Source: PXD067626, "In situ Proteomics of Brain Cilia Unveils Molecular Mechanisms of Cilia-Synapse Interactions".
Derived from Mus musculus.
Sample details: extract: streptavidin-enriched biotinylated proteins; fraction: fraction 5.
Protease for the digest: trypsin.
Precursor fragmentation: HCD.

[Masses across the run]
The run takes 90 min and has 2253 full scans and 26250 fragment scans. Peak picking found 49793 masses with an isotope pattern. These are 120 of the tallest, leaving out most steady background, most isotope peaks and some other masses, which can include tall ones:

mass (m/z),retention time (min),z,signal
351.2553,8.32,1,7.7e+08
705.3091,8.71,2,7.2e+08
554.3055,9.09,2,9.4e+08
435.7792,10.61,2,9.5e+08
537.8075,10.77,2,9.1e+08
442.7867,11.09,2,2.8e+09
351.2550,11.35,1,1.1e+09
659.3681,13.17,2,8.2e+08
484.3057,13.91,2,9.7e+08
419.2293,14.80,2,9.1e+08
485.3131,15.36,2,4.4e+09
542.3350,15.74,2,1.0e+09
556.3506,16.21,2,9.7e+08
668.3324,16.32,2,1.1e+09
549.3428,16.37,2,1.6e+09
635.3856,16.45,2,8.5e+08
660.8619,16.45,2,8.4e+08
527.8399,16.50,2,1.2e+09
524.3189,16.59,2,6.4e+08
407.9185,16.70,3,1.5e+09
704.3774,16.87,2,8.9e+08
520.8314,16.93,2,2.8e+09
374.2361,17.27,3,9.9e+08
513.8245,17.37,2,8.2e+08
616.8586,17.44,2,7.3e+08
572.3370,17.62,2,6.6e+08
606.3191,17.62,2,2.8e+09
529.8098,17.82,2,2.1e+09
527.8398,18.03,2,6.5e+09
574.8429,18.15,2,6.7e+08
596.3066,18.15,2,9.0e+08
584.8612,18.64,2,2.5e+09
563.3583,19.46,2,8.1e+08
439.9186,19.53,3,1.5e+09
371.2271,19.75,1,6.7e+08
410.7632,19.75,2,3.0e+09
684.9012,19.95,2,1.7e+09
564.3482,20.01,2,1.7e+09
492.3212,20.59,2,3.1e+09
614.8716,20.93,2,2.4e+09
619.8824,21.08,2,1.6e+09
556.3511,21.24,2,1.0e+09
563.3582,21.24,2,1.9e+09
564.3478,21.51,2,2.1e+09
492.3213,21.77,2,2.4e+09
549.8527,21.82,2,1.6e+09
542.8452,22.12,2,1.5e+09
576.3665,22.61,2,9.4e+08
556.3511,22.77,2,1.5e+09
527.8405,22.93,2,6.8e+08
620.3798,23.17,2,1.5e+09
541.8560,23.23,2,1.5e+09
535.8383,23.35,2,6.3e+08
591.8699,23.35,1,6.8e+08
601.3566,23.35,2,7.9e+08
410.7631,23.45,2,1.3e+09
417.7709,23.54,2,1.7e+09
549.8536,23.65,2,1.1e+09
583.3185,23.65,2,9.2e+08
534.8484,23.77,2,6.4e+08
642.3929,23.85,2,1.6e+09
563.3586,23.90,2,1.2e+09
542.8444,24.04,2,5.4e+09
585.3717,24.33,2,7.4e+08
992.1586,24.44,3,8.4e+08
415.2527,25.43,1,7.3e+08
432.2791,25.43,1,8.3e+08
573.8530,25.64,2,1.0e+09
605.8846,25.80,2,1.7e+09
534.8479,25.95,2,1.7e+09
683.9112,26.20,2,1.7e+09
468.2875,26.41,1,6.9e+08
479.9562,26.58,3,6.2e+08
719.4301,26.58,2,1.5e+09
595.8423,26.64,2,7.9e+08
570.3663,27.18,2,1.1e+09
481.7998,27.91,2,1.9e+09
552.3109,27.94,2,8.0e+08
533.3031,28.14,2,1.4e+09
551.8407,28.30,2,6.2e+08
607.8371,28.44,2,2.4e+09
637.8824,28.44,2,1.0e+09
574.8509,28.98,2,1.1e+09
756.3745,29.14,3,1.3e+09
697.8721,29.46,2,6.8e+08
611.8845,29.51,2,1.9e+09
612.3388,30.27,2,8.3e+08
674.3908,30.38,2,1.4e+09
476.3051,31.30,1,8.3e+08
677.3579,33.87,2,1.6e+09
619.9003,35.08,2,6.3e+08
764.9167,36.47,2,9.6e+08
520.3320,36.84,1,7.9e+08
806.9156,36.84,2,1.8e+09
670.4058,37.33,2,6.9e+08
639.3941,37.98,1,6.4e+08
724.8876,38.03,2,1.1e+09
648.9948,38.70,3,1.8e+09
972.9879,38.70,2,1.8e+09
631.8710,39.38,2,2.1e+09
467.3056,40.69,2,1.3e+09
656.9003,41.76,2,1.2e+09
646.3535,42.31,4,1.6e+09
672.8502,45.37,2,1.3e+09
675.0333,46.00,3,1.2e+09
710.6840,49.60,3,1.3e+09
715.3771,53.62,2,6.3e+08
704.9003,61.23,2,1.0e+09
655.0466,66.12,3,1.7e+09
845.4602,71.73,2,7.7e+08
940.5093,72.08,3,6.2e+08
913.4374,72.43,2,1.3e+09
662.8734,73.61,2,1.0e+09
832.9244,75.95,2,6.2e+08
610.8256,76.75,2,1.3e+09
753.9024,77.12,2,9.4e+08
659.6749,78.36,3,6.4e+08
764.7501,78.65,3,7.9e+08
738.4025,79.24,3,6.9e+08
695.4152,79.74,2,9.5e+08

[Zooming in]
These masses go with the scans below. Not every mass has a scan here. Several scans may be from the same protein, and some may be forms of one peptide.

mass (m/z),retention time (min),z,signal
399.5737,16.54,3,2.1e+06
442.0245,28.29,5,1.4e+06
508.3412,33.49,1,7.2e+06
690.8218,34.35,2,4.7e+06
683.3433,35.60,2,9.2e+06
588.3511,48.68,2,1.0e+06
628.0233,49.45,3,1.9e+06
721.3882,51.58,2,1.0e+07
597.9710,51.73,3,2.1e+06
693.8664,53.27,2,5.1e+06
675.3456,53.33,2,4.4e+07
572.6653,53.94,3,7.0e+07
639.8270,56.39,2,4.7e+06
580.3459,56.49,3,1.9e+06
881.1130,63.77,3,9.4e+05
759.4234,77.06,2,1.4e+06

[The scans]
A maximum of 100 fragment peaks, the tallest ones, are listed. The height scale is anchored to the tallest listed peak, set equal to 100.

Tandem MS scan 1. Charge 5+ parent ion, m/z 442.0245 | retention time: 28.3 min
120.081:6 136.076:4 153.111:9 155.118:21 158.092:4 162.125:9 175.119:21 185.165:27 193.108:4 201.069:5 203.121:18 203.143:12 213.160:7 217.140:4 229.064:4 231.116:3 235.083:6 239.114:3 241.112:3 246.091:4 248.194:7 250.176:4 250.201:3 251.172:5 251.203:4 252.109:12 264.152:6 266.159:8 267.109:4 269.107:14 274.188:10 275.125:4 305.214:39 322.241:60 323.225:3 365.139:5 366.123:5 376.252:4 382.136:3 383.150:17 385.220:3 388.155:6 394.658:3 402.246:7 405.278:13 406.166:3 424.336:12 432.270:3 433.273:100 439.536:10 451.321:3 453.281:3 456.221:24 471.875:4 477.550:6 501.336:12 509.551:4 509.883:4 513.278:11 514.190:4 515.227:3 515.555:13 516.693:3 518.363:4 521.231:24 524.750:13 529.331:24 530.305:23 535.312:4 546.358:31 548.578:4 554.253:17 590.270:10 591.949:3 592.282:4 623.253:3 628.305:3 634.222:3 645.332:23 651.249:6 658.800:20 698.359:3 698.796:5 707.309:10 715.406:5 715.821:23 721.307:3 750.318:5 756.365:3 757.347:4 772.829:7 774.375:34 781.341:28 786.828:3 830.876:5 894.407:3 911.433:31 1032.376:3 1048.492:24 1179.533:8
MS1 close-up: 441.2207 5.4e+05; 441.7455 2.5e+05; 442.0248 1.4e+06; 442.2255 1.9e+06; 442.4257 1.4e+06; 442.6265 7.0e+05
What each peak is: y1-NH3 (158.092) | y1 (175.119) | int(LV-CO) (185.165) | int(VM-CO) (203.121) | int(LV) (213.160) | int(VM) (231.116) | int(HE-CO) (239.114) | int(HM-CO) (241.112) | int(MN) (246.091) | int(NH) (252.109) | int(HE) (267.109) | int(HM) (269.107) | y2 (274.188) | int(HH) (275.125) | cleaved tag (305.214) | int(HED) (382.136) | int(MNH) (383.150) | y3-NH3 (385.220) | y3 (402.246) | a1 (405.278) | int(HMH) (406.166) | b1 (433.273) | y10 3+ (439.536) | y7 2+ (456.221) | y11 3+ (477.550) | y4-NH3 (513.278) | int(MNHM) (514.190) | a2 (518.363) | y12 3+ (521.231) | y8 2+ (524.750) | b2-NH3 (529.331) | y4 (530.305) | b2 (546.358) | y13 3+ (554.253) | y9 2+ (590.270) | y14 3+ (591.949) | y14 3+ iso1 (592.282) | y5-NH3 (628.305) | y5 (645.332) | y10 2+ (658.800) | y11-NH3 2+ (707.309) | y11 2+ (715.821) | y6-H2O (756.365) | y6-NH3 (757.347) | y12-NH3 2+ (772.829) | y6 (774.375) | y12 2+ (781.341) | y13 2+ (830.876) | y7-NH3 (894.407) | y7 (911.433) | y8 (1048.492) | y9 (1179.533)
Match: [TMTpro]-QLVMNHMHHEDQQVR
Reliability: 99%

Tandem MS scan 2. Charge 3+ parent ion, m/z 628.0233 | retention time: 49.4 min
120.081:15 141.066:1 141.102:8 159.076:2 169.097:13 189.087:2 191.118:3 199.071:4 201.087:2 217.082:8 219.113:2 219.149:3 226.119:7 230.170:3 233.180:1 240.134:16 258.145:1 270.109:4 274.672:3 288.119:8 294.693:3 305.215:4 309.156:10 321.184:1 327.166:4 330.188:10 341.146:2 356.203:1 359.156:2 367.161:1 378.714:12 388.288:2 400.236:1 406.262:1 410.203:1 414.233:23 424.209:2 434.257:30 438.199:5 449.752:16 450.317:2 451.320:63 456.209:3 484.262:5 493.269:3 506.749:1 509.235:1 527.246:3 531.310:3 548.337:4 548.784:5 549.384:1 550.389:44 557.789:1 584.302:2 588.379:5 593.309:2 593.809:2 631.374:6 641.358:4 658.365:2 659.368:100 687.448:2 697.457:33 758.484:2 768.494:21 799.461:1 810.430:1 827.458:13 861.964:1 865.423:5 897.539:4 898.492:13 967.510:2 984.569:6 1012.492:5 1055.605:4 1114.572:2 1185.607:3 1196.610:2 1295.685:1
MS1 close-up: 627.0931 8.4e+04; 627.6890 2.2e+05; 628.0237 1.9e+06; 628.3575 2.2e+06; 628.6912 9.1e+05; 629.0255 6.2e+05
What each peak is: imm. F (120.081) | int(AS-H2O) (141.066) | int(PA-CO) (141.102) | int(AS) (159.076) | int(PA) (169.097) | int(SE-CO) (189.087) | int(AF-CO) (191.118) | int(SE-H2O) (199.071) | int(EA) (201.087) | int(SE) (217.082) | int(AF) (219.113) | int(PQ) (226.119) | int(PAA) (240.134) | int(ASE-H2O) (270.109) | int(ASE) (288.119) | cleaved tag (305.215) | int(PAAS) (327.166) | int(AASE) (359.156) | a1 (406.262) | b1 (434.257) | y1 (451.320) | int(PAASE) (456.209) | int(PAASEA) (527.246) | b2 (531.310) | y2 (550.389) | a3 (631.374) | b3-H2O (641.358) | b3 (659.368) | y3 (697.457) | y4 (768.494) | a5 (799.461) | b5-NH3 (810.430) | b5 (827.458) | y5 (897.539) | b6 (898.492) | b7-H2O (967.510) | y6 (984.569) | y7 (1055.605) | b8 (1114.572) | b9 (1185.607)
Match: [TMTpro]-EPQPAASEAFVK[TMTpro]
Reliability: 99%

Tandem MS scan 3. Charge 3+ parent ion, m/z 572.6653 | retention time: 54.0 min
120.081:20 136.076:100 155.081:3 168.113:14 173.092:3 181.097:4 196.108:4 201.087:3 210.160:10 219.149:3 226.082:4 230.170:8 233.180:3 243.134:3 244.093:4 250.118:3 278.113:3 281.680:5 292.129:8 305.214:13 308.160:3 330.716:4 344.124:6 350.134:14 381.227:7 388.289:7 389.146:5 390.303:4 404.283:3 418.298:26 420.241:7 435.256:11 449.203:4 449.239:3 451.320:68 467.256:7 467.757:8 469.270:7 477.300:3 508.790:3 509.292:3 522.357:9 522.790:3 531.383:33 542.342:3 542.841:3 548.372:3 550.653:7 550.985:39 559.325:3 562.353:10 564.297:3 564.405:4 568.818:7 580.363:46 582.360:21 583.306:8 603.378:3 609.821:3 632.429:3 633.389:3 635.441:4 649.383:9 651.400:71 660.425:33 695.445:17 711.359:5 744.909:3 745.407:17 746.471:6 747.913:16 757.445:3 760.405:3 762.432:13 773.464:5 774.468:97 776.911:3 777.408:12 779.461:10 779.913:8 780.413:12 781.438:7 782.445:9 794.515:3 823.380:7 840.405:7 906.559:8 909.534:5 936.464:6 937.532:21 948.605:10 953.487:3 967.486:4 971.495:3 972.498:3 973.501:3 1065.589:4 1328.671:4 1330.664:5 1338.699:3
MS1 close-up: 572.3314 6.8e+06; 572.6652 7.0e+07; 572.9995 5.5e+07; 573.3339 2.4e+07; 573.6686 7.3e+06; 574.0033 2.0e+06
What each peak is: imm. Y (136.076) | int(AE-CO) (173.092) | int(AE) (201.087) | int(EN-H2O) (226.082) | int(LE) (243.134) | int(EN) (244.093) | int(NY-CO) (250.118) | int(NY) (278.113) | y2-H2O 2+ (281.680) | int(YQ) (292.129) | cleaved tag (305.214) | y4-H2O 2+ (381.227) | a1 (390.303) | b1 (418.298) | y1 (451.320) | b2 (531.383) | y2-H2O (562.353) | y2 (580.363) | a3 (632.429) | y3-H2O (633.389) | y3 (651.400) | b3 (660.425) | a4 (746.471) | b4-NH3 (757.445) | y4-NH3 (762.432) | b4 (774.468) | y4 (779.461) | a5 (909.534) | b5 (937.532) | b6 (1065.589)
Match: [TMTpro]-ILENYQAEK[TMTpro]
Reliability: 99%

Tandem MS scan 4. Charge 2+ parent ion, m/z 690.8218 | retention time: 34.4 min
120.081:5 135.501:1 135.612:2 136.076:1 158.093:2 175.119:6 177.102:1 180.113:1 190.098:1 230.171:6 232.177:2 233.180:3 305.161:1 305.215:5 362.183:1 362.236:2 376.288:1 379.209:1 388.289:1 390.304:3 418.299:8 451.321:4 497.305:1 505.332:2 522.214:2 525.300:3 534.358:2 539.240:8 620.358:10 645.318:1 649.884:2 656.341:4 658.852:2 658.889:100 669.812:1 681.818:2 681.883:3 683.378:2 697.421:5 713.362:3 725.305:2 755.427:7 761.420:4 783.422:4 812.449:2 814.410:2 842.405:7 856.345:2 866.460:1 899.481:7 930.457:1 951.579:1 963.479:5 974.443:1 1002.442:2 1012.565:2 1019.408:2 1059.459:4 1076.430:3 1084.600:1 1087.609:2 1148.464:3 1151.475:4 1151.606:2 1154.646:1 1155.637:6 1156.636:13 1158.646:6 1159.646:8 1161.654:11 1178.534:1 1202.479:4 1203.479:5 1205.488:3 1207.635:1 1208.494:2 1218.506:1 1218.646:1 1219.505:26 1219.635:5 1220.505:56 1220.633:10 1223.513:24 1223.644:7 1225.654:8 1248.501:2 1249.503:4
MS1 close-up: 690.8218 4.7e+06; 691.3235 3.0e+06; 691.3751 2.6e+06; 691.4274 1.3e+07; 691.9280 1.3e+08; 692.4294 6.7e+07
What each peak is: imm. F (120.081) | imm. Y (136.076) | y1-NH3 (158.093) | y1 (175.119) | y2-NH3 (305.161) | cleaved tag (305.215) | y3-NH3 (362.183) | b1 (362.236) | y3 (379.209) | a2 (497.305) | y4-NH3 (522.214) | b2 (525.300) | y4 (539.240) | b3 (656.341) | prec-H2O 2+ (681.818) | b4 (713.362) | y6 (725.305) | a5 (814.410) | b5 (842.405) | y7 (856.345) | a6 (974.443) | b6 (1002.442) | y8 (1019.408) | b7 (1059.459)
Match: [TMTpro]-GYMGEC[Carbamidomethyl]GFR
Reliability: 90%

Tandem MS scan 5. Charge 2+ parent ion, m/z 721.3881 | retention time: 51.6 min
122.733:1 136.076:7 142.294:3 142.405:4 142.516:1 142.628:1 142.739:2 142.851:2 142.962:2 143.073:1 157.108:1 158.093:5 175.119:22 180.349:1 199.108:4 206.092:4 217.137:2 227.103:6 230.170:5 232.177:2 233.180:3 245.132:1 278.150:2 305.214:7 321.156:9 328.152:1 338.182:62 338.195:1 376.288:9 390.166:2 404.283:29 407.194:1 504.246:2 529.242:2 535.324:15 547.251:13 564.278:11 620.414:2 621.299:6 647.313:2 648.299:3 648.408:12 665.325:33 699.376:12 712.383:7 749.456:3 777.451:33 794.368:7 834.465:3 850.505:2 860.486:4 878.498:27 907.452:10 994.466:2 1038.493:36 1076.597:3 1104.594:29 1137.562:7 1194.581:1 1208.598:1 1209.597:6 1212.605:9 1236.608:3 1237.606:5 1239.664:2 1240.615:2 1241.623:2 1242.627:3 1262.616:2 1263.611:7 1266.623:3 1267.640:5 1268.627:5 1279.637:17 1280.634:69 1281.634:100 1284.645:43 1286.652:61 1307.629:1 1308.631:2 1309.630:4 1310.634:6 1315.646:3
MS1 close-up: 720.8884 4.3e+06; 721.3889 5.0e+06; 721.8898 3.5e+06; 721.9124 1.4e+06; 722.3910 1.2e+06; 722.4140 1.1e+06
What each peak is: imm. Y (136.076) | y1-H2O (157.108) | y1-NH3 (158.093) | y1 (175.119) | int(TP) (199.108) | int(ML-CO) (217.137) | int(PE) (227.103) | int(ML) (245.132) | cleaved tag (305.214) | y2-NH3 (321.156) | int(ETP) (328.152) | y2 (338.182) | a1 (376.288) | int(PEY) (390.166) | b1 (404.283) | b2 (535.324) | y4-NH3 (547.251) | y4 (564.278) | a3 (620.414) | y5-H2O (647.313) | y5-NH3 (648.299) | b3 (648.408) | y5 (665.325) | prec-H2O 2+ (712.383) | a4 (749.456) | b4 (777.451) | y6 (794.368) | a5 (850.505) | b5-H2O (860.486) | b5 (878.498) | y7 (907.452) | y8 (1038.493) | a7 (1076.597) | b7 (1104.594)
Match: [TMTpro]-VMLETPEYR
Reliability: 99%

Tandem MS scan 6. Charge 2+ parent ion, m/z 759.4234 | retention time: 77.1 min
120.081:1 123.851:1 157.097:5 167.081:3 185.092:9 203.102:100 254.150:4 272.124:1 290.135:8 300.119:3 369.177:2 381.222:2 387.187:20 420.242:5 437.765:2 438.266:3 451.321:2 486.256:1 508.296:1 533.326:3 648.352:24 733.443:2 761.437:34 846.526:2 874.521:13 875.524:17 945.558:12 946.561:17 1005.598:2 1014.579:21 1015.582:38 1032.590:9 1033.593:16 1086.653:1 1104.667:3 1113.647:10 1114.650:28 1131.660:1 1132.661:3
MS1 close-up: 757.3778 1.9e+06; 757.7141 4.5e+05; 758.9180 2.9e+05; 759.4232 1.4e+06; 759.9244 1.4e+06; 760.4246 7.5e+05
What each peak is: y2-H2O (185.092) | y2 (203.102) | y3-H2O (272.124) | y3 (290.135) | y4-H2O (369.177) | y4 (387.187) | b1 (420.242) | y5 (486.256) | b2 (533.326) | b3 (648.352) | a4 (733.443) | b4 (761.437) | a5 (846.526) | b5 (874.521) | b6 (945.558) | b7-H2O (1014.579) | b7 (1032.590) | b8-H2O (1113.647) | b8 (1131.660)
Match: [TMTpro]-DLDLLASVPSPS
Reliability: 99%

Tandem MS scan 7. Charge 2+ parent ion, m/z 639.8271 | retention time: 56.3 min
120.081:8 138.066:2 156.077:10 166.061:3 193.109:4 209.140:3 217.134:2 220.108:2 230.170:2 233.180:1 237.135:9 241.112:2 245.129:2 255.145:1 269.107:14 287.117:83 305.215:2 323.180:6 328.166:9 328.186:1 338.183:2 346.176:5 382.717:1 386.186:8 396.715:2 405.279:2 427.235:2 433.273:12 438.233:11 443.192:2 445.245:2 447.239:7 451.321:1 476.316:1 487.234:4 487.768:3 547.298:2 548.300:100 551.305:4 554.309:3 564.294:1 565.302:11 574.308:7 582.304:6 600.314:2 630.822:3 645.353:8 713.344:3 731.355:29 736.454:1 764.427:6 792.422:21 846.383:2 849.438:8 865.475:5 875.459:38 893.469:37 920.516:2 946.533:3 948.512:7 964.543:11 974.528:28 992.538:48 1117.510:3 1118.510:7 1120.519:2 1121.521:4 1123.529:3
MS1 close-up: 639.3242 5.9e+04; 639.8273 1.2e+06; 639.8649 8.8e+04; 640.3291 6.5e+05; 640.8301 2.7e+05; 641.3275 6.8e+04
What each peak is: imm. F (120.081) | int(VH-CO) (209.140) | int(PF-CO) (217.134) | int(VH) (237.135) | int(PF) (245.129) | y2-H2O (269.107) | y2 (287.117) | cleaved tag (305.215) | int(PFT-H2O) (328.166) | int(TVH) (338.183) | int(PFT) (346.176) | y3 (386.186) | a1 (405.279) | b1 (433.273) | int(PFTV) (445.245) | y4 (487.234) | b2 (548.300) | b7 2+ (565.302) | int(PFTVH) (582.304) | prec-H2O 2+ (630.822) | b3 (645.353) | y6-H2O (713.344) | y6 (731.355) | a4 (764.427) | b4 (792.422) | y7 (846.383) | a5 (865.475) | b5-H2O (875.459) | b5 (893.469) | a6 (964.543) | b6-H2O (974.528) | b6 (992.538)
Match: [TMTpro]-QDPFTVHM
Reliability: 99%

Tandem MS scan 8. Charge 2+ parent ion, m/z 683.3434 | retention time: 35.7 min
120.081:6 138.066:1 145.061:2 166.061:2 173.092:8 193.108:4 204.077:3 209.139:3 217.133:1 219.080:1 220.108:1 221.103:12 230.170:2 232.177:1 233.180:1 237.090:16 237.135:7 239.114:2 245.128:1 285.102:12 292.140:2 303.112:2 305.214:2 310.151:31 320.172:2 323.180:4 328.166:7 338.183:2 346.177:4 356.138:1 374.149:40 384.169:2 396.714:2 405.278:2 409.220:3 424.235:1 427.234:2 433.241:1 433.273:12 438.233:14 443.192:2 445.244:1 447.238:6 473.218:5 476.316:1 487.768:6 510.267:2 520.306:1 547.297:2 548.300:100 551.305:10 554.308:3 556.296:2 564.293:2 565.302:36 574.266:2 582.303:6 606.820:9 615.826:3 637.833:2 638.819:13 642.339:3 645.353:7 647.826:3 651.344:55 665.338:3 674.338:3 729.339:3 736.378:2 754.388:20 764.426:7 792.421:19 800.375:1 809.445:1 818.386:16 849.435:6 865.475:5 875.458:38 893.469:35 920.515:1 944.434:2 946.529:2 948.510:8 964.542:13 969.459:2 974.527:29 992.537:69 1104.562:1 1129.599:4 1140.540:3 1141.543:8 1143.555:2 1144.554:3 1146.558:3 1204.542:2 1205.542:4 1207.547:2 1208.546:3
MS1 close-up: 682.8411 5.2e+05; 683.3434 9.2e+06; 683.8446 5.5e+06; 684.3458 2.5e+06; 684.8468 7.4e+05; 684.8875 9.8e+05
Compared with scan 7, this peptide measures about 87.03 Da heavier. Recurring here: that scan's b1, b2, b3, b4, b5, b6 and b7 2+. Moved by the same mass: scan 7's y2 to 374.149 (y3 here), y3 to 473.218 (y4 here), y4 to 574.266 (y5 here), y6 to 818.386 (y7 here).
What each peak is: imm. F (120.081) | y2-CH4SO (173.092) | int(VH-CO) (209.139) | int(PF-CO) (217.133) | y2-H2O (219.080) | y2 (237.090) | int(VH) (237.135) | int(PF) (245.128) | int(HM[Oxidation]) (285.102) | cleaved tag (305.214) | y3-CH4SO (310.151) | int(TVH-H2O) (320.172) | int(PFT-H2O) (328.166) | int(TVH) (338.183) | int(PFT) (346.177) | y3-H2O (356.138) | y3 (374.149) | int(VHM[Oxidation]) (384.169) | a1 (405.278) | y4-CH4SO (409.220) | b1 (433.273) | int(PFTV) (445.244) | y4 (473.218) | y5-CH4SO (510.267) | a2 (520.306) | b2 (548.300) | b7-H2O 2+ (556.296) | b7 2+ (565.302) | y5 (574.266) | int(PFTVH) (582.303) | b8 2+ (638.819) | b3 (645.353) | prec-CH4SO 2+ (651.344) | prec-H2O 2+ (674.338) | int(PFTVHM[Oxidation]) (729.339) | y7-CH4SO (754.388) | a4 (764.426) | b4 (792.421) | y7-H2O (800.375) | y7 (818.386) | a5 (865.475) | b5-H2O (875.458) | b5 (893.469) | a6 (964.542) | b6-H2O (974.527) | b6 (992.537) | b7 (1129.599)
Match: [TMTpro]-QDPFTVHM[Oxidation]A
Reliability: 99%

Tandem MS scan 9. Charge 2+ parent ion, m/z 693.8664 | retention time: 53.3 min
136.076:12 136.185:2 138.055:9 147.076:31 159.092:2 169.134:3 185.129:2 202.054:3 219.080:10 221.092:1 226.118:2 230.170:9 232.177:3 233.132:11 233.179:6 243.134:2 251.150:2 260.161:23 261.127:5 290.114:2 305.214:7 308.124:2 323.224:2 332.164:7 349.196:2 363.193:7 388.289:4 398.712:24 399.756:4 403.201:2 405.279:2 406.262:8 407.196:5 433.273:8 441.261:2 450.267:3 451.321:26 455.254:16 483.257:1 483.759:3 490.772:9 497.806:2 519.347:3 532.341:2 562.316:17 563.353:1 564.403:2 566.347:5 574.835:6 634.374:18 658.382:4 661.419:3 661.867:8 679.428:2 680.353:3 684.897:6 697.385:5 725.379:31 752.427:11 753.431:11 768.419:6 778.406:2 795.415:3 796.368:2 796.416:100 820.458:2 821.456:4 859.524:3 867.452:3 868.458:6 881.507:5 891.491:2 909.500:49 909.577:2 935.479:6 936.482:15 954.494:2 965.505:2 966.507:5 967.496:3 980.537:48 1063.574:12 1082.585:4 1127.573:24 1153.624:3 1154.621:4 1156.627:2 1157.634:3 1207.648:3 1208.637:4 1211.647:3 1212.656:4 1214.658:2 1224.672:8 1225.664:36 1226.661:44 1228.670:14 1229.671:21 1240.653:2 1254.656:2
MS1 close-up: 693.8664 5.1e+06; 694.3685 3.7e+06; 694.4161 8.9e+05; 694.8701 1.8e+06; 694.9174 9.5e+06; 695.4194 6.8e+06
What each peak is: imm. Y (136.076) | y1 (147.076) | int(AL) (185.129) | int(AM[Oxidation]) (219.080) | int(M[Oxidation]I-CO) (233.132) | y2-NH3 (243.134) | y2 (260.161) | int(M[Oxidation]I) (261.127) | cleaved tag (305.214) | int(LAM[Oxidation]) (332.164) | int(ALAM[Oxidation]) (403.201) | a1 (405.279) | y3 (407.196) | b1 (433.273) | b2 (562.316) | prec-CH4SO 2+ (661.867) | a3 (697.385) | b3 (725.379) | a4 (768.419) | b4-H2O (778.406) | b4 (796.416) | a5 (881.507) | b5-H2O (891.491) | b5 (909.500) | b6 (980.537) | b7-CH4SO (1063.574) | b7 (1127.573) | a8 (1212.656) | b8 (1240.653)
Match: [TMTpro]-QEYALAM[Oxidation]IQ
Reliability: 99%

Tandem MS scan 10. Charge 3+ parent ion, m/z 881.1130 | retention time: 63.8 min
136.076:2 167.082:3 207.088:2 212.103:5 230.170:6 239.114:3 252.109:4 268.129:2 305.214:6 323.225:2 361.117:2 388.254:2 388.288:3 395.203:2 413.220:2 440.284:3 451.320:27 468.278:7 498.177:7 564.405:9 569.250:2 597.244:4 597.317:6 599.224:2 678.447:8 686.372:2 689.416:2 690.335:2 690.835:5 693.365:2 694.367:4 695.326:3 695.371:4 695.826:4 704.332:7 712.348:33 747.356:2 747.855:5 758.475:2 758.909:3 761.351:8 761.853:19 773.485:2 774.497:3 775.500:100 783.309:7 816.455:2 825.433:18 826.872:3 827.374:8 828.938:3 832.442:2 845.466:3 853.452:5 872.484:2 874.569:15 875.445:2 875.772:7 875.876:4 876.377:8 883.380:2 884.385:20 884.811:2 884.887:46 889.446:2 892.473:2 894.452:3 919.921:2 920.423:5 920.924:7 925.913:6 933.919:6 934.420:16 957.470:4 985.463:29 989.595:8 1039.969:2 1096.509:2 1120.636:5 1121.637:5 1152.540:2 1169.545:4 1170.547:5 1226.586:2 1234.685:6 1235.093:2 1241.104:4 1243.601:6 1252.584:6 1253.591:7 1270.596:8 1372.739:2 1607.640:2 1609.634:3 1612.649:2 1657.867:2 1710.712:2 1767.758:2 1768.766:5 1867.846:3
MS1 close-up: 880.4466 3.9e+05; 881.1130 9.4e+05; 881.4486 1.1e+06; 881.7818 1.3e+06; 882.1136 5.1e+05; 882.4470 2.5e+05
What each peak is: imm. Y (136.076) | int(PN) (212.103) | int(TH) (239.114) | int(HN) (252.109) | cleaved tag (305.214) | int(NMD) (361.117) | y4 2+ (388.254) | a1 (440.284) | y1 (451.320) | b1 (468.278) | int(HNMD) (498.177) | y2 (564.405) | b2 (597.317) | y3 (678.447) | y9 2+ (686.372) | b9-H2O 2+ (695.326) | b9-H2O 2+ iso1 (695.826) | b9 2+ (704.332) | b3 (712.348) | y4-NH3 (758.475) | b10 2+ (761.351) | y4 (775.500) | b4 (825.433) | b11 2+ (826.872) | y12 2+ (828.938) | y5 (874.569) | prec-NH3 3+ (875.445) | b12-NH3 2+ (875.876) | b12 2+ (884.385) | b13 2+ (933.919) | a5 (957.470) | b5 (985.463) | y6 (989.595) | y7 (1120.636) | y7 iso1 (1121.637) | b7 (1169.545) | b7 iso1 (1170.547) | y8 (1234.685) | b8-H2O (1252.584) | b8-H2O iso1 (1253.591) | b8 (1270.596) | b12 (1767.758)
Match: [TMTpro]-YEDIC[Carbamidomethyl]PSTHNMDVPNIK[TMTpro]
Reliability: 99%

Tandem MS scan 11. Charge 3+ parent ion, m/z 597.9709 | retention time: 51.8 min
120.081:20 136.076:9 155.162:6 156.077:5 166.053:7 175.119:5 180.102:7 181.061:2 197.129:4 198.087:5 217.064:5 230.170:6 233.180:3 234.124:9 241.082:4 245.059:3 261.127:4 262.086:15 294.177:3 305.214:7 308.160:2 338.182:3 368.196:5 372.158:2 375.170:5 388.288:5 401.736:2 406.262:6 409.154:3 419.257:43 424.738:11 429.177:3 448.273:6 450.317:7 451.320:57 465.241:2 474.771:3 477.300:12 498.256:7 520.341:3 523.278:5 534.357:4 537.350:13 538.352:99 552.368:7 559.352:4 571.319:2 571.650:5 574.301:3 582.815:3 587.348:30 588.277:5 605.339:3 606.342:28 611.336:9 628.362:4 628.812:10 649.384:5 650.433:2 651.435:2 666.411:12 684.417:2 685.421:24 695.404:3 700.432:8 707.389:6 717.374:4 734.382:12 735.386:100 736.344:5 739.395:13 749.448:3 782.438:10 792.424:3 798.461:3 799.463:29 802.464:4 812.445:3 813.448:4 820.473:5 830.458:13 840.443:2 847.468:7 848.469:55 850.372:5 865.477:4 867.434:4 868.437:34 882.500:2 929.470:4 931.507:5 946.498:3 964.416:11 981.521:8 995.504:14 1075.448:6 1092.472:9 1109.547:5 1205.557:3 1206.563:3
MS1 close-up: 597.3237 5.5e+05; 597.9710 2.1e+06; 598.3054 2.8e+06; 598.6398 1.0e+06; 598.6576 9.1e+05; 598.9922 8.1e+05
What each peak is: imm. F (120.081) | imm. Y (136.076) | y1 (175.119) | cleaved tag (305.214) | y2 (338.182) | b1 (419.257) | a3 (559.352) | b3 (587.348) | y4 (588.277) | b4 (700.432) | y6 (850.372) | y7 (964.416) | y8-NH3 (1075.448) | y8 (1092.472) | y9 (1205.557) | y9 iso1 (1206.563)
Match: [TMTpro]-NPAIQNDFSYYR
Reliability: 99%

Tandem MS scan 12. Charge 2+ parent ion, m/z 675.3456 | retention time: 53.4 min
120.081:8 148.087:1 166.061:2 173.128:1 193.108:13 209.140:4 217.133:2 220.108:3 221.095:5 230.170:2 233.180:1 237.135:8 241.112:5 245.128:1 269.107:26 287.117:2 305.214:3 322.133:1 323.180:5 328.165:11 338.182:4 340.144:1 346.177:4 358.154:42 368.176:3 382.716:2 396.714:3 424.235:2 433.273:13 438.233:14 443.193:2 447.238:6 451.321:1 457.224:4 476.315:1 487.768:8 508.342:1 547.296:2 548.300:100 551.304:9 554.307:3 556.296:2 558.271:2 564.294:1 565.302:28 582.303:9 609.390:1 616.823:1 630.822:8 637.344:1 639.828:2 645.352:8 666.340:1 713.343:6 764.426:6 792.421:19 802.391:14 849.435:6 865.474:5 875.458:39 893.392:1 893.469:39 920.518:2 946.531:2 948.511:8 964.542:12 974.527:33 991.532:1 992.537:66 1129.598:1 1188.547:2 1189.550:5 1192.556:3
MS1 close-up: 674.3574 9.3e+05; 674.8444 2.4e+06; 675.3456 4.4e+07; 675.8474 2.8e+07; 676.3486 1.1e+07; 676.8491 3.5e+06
Against scan 8, the neutral mass is about 16.00 Da lighter. Recurring here: that scan's b1, b2, b3, b4, b5, b6, b7 and b7 2+. Moved by the same mass, divided by the ion's charge: scan 8's b8 2+ to 630.822, y2 to 221.095, y3 to 358.154, y4 to 457.224, y5 to 558.271.
What each peak is: imm. F (120.081) | int(VH-CO) (209.140) | int(PF-CO) (217.133) | y2 (221.095) | int(VH) (237.135) | int(HM-CO) (241.112) | int(PF) (245.128) | int(HM) (269.107) | cleaved tag (305.214) | int(PFT-H2O) (328.165) | int(TVH) (338.182) | y3-H2O (340.144) | int(PFT) (346.177) | y3 (358.154) | int(VHM) (368.176) | b1 (433.273) | y4 (457.224) | b2 (548.300) | b7-H2O 2+ (556.296) | y5 (558.271) | b7 2+ (565.302) | int(PFTVH) (582.303) | b8 2+ (630.822) | b3 (645.352) | prec-H2O 2+ (666.340) | int(PFTVHM) (713.343) | a4 (764.426) | b4 (792.421) | y7 (802.391) | a5 (865.474) | b5-H2O (875.458) | b5 (893.469) | a6 (964.542) | b6-H2O (974.527) | b6 (992.537) | b7 (1129.598)
Match: [TMTpro]-QDPFTVHMA
Reliability: 99%

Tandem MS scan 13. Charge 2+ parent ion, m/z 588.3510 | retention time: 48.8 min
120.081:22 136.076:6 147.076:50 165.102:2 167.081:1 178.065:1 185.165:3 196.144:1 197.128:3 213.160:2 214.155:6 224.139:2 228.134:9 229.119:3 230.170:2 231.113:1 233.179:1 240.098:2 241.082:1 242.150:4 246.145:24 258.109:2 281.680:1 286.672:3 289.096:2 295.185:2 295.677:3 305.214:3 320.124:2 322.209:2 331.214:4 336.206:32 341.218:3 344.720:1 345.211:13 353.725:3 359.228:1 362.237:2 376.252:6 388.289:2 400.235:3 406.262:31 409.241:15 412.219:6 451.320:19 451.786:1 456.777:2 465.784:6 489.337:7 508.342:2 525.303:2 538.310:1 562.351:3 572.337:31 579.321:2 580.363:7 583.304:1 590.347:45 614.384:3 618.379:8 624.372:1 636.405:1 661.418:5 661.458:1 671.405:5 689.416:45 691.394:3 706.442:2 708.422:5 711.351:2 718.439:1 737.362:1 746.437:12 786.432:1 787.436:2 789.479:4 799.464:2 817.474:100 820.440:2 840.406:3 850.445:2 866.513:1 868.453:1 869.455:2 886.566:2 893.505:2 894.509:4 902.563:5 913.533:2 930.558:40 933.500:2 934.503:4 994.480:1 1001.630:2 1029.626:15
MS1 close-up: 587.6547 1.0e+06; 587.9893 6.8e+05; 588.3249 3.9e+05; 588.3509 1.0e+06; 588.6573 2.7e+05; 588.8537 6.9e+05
What each peak is: y1 (147.076) | int(LV-CO) (185.165) | int(LV) (213.160) | int(QL-CO) (214.155) | y2-H2O (228.134) | y2-NH3 (229.119) | int(QL) (242.150) | y2 (246.145) | cleaved tag (305.214) | y3-H2O (341.218) | y3 (359.228) | b1 (406.262) | int(PSVQ) (412.219) | int(PSVQL) (525.303) | a3 (562.351) | b3-H2O (572.337) | b3 (590.347) | int(PSVQLV) (624.372) | a4 (661.418) | b4-H2O (671.405) | b4 (689.416) | a5 (789.479) | b5-H2O (799.464) | b5 (817.474) | a6 (902.563) | b6-NH3 (913.533) | b6 (930.558) | a7 (1001.630) | b7 (1029.626)
Match: [TMTpro]-TPSVQLVQ
Reliability: 99%

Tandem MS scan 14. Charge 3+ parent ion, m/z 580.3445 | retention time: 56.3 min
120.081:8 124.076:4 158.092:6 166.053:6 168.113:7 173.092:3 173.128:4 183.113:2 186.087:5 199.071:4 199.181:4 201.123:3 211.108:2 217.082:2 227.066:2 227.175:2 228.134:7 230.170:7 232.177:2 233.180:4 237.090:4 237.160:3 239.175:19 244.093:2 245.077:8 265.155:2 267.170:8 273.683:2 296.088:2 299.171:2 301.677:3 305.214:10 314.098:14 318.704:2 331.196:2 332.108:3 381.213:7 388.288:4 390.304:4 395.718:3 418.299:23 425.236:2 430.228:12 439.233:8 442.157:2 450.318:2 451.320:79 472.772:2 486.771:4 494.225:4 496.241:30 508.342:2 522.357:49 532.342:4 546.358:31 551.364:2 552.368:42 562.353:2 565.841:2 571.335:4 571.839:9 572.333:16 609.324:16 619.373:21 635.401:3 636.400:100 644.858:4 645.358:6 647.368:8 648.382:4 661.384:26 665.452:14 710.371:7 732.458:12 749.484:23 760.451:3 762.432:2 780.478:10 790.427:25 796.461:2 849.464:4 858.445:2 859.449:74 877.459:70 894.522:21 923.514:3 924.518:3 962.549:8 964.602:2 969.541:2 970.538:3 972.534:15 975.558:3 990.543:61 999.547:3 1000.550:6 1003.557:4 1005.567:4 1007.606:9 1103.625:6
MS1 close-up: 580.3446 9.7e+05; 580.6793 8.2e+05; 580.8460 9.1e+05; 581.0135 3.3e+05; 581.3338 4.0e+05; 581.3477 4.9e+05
What each peak is: int(NA-CO) (158.092) | int(SL-CO) (173.128) | int(SL-H2O) (183.113) | int(NA) (186.087) | int(ES-H2O) (199.071) | int(LI-CO) (199.181) | int(SL) (201.123) | int(ES) (217.082) | int(DE-H2O) (227.066) | int(LI) (227.175) | int(IN) (228.134) | int(QD) (244.093) | int(DE) (245.077) | int(INA) (299.171) | cleaved tag (305.214) | int(DES-H2O) (314.098) | y3 2+ (318.704) | int(DES) (332.108) | a1 (390.304) | b1 (418.299) | y1 (451.320) | y2 (522.357) | b2 (546.358) | y3-NH3 (619.373) | y3 (636.400) | b3 (661.384) | y4-NH3 (732.458) | y4 (749.484) | a4 (762.432) | b4 (790.427) | a5 (849.464) | b5-H2O (859.449) | b5 (877.459) | a6 (962.549) | b6-H2O (972.534) | b6 (990.543) | b7 (1103.625)
Match: [TMTpro]-IQDESLINAK[TMTpro]
Reliability: 99%

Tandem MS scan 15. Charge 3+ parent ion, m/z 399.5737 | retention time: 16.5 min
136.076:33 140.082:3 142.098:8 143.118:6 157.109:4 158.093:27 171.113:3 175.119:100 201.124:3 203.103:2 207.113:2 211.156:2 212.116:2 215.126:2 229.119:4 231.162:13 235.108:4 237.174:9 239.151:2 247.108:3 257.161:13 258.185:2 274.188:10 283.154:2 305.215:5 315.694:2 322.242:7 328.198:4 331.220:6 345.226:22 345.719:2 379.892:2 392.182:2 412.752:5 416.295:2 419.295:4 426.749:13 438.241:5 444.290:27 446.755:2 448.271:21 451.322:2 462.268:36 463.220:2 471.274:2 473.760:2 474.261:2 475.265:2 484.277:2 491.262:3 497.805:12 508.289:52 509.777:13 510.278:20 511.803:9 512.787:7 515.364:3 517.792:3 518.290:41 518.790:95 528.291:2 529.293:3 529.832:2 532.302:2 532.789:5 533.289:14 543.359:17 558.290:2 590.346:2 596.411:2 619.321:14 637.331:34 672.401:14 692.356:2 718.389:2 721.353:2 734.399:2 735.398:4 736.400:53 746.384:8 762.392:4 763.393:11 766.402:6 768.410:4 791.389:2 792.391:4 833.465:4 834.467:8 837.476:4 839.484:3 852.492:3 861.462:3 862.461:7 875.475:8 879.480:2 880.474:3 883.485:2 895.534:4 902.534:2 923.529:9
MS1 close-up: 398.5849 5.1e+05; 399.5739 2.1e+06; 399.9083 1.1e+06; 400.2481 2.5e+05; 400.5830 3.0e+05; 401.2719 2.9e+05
What each peak is: imm. Y (136.076) | int(AV-CO) (143.118) | y1-H2O (157.109) | y1-NH3 (158.093) | int(AV) (171.113) | y1 (175.119) | int(VE-CO) (201.124) | int(YA-CO) (207.113) | int(VE) (229.119) | b1 2+ (231.162) | int(YA) (235.108) | y2-NH3 (257.161) | y2 (274.188) | cleaved tag (305.215) | y3-NH3 (328.198) | y3 (345.226) | int(VEY) (392.182) | b4 2+ (426.749) | b5 2+ (462.268) | int(VEYA) (463.220) | y4-NH3 (491.262) | y4 (508.289) | b6 2+ (511.803) | b2-NH3 (543.359) | y5-H2O (619.321) | y5 (637.331) | b3-NH3 (672.401) | y6-H2O (718.389) | y6 (736.400) | b4 (852.492) | a5 (895.534) | b5 (923.529)
Match: [TMTpro]-RVEYAVR
Reliability: 99%

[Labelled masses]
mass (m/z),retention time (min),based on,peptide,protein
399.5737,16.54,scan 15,[TMTpro]-RVEYAVR,Gpt
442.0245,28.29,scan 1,[TMTpro]-QLVMNHMHHEDQQVR,Atp6v1h
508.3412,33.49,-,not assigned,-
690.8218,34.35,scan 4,[TMTpro]-GYMGEC[Carbamidomethyl]GFR,Gpt
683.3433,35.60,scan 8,[TMTpro]-QDPFTVHM[Oxidation]A,Atp6v1h
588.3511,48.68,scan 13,[TMTpro]-TPSVQLVQ,Pdk2 (or a close relative)
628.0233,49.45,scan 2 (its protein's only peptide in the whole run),[TMTpro]-EPQPAASEAFVK[TMTpro],Galectin (E9QAC6) (rests on one peptide)
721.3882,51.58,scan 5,[TMTpro]-VMLETPEYR,Cyrib (or a close relative)
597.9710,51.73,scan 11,[TMTpro]-NPAIQNDFSYYR,Cyrib (or a close relative)
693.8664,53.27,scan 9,[TMTpro]-QEYALAM[Oxidation]IQ,Atp6v1h
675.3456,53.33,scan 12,[TMTpro]-QDPFTVHMA,Atp6v1h
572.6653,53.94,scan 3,[TMTpro]-ILENYQAEK[TMTpro],Sars1
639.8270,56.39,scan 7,[TMTpro]-QDPFTVHM,Atp6v1h
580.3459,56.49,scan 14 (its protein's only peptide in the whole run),[TMTpro]-IQDESLINAK[TMTpro],Ankrd44 (rests on one peptide)
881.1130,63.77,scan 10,[TMTpro]-YEDIC[Carbamidomethyl]PSTHNMDVPNIK[TMTpro],Eif5a (or a close relative)
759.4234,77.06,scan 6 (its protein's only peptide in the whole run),[TMTpro]-DLDLLASVPSPS,Smap2 (rests on one peptide)

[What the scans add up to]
- Scans 1, 7, 8, 9 and 12: 4 peptides of V-type proton ATPase subunit H (Atp6v1h, Q8BVE3). These scans cover residues 133-141, 303-311 and 435-449 of its 483 residues.
- Scans 4 and 15: 2 peptides of Alanine aminotransferase 1 (Gpt, Q8QZR5). These scans cover residues 32-38 and 315-323 of its 496 residues.
- Scans 5 and 11: 2 peptides of CYFIP-related Rac1 interactor B (Cyrib, Q921M7). These scans cover residues 149-160 and 233-241 of its 324 residues. Each could also come from a close relative.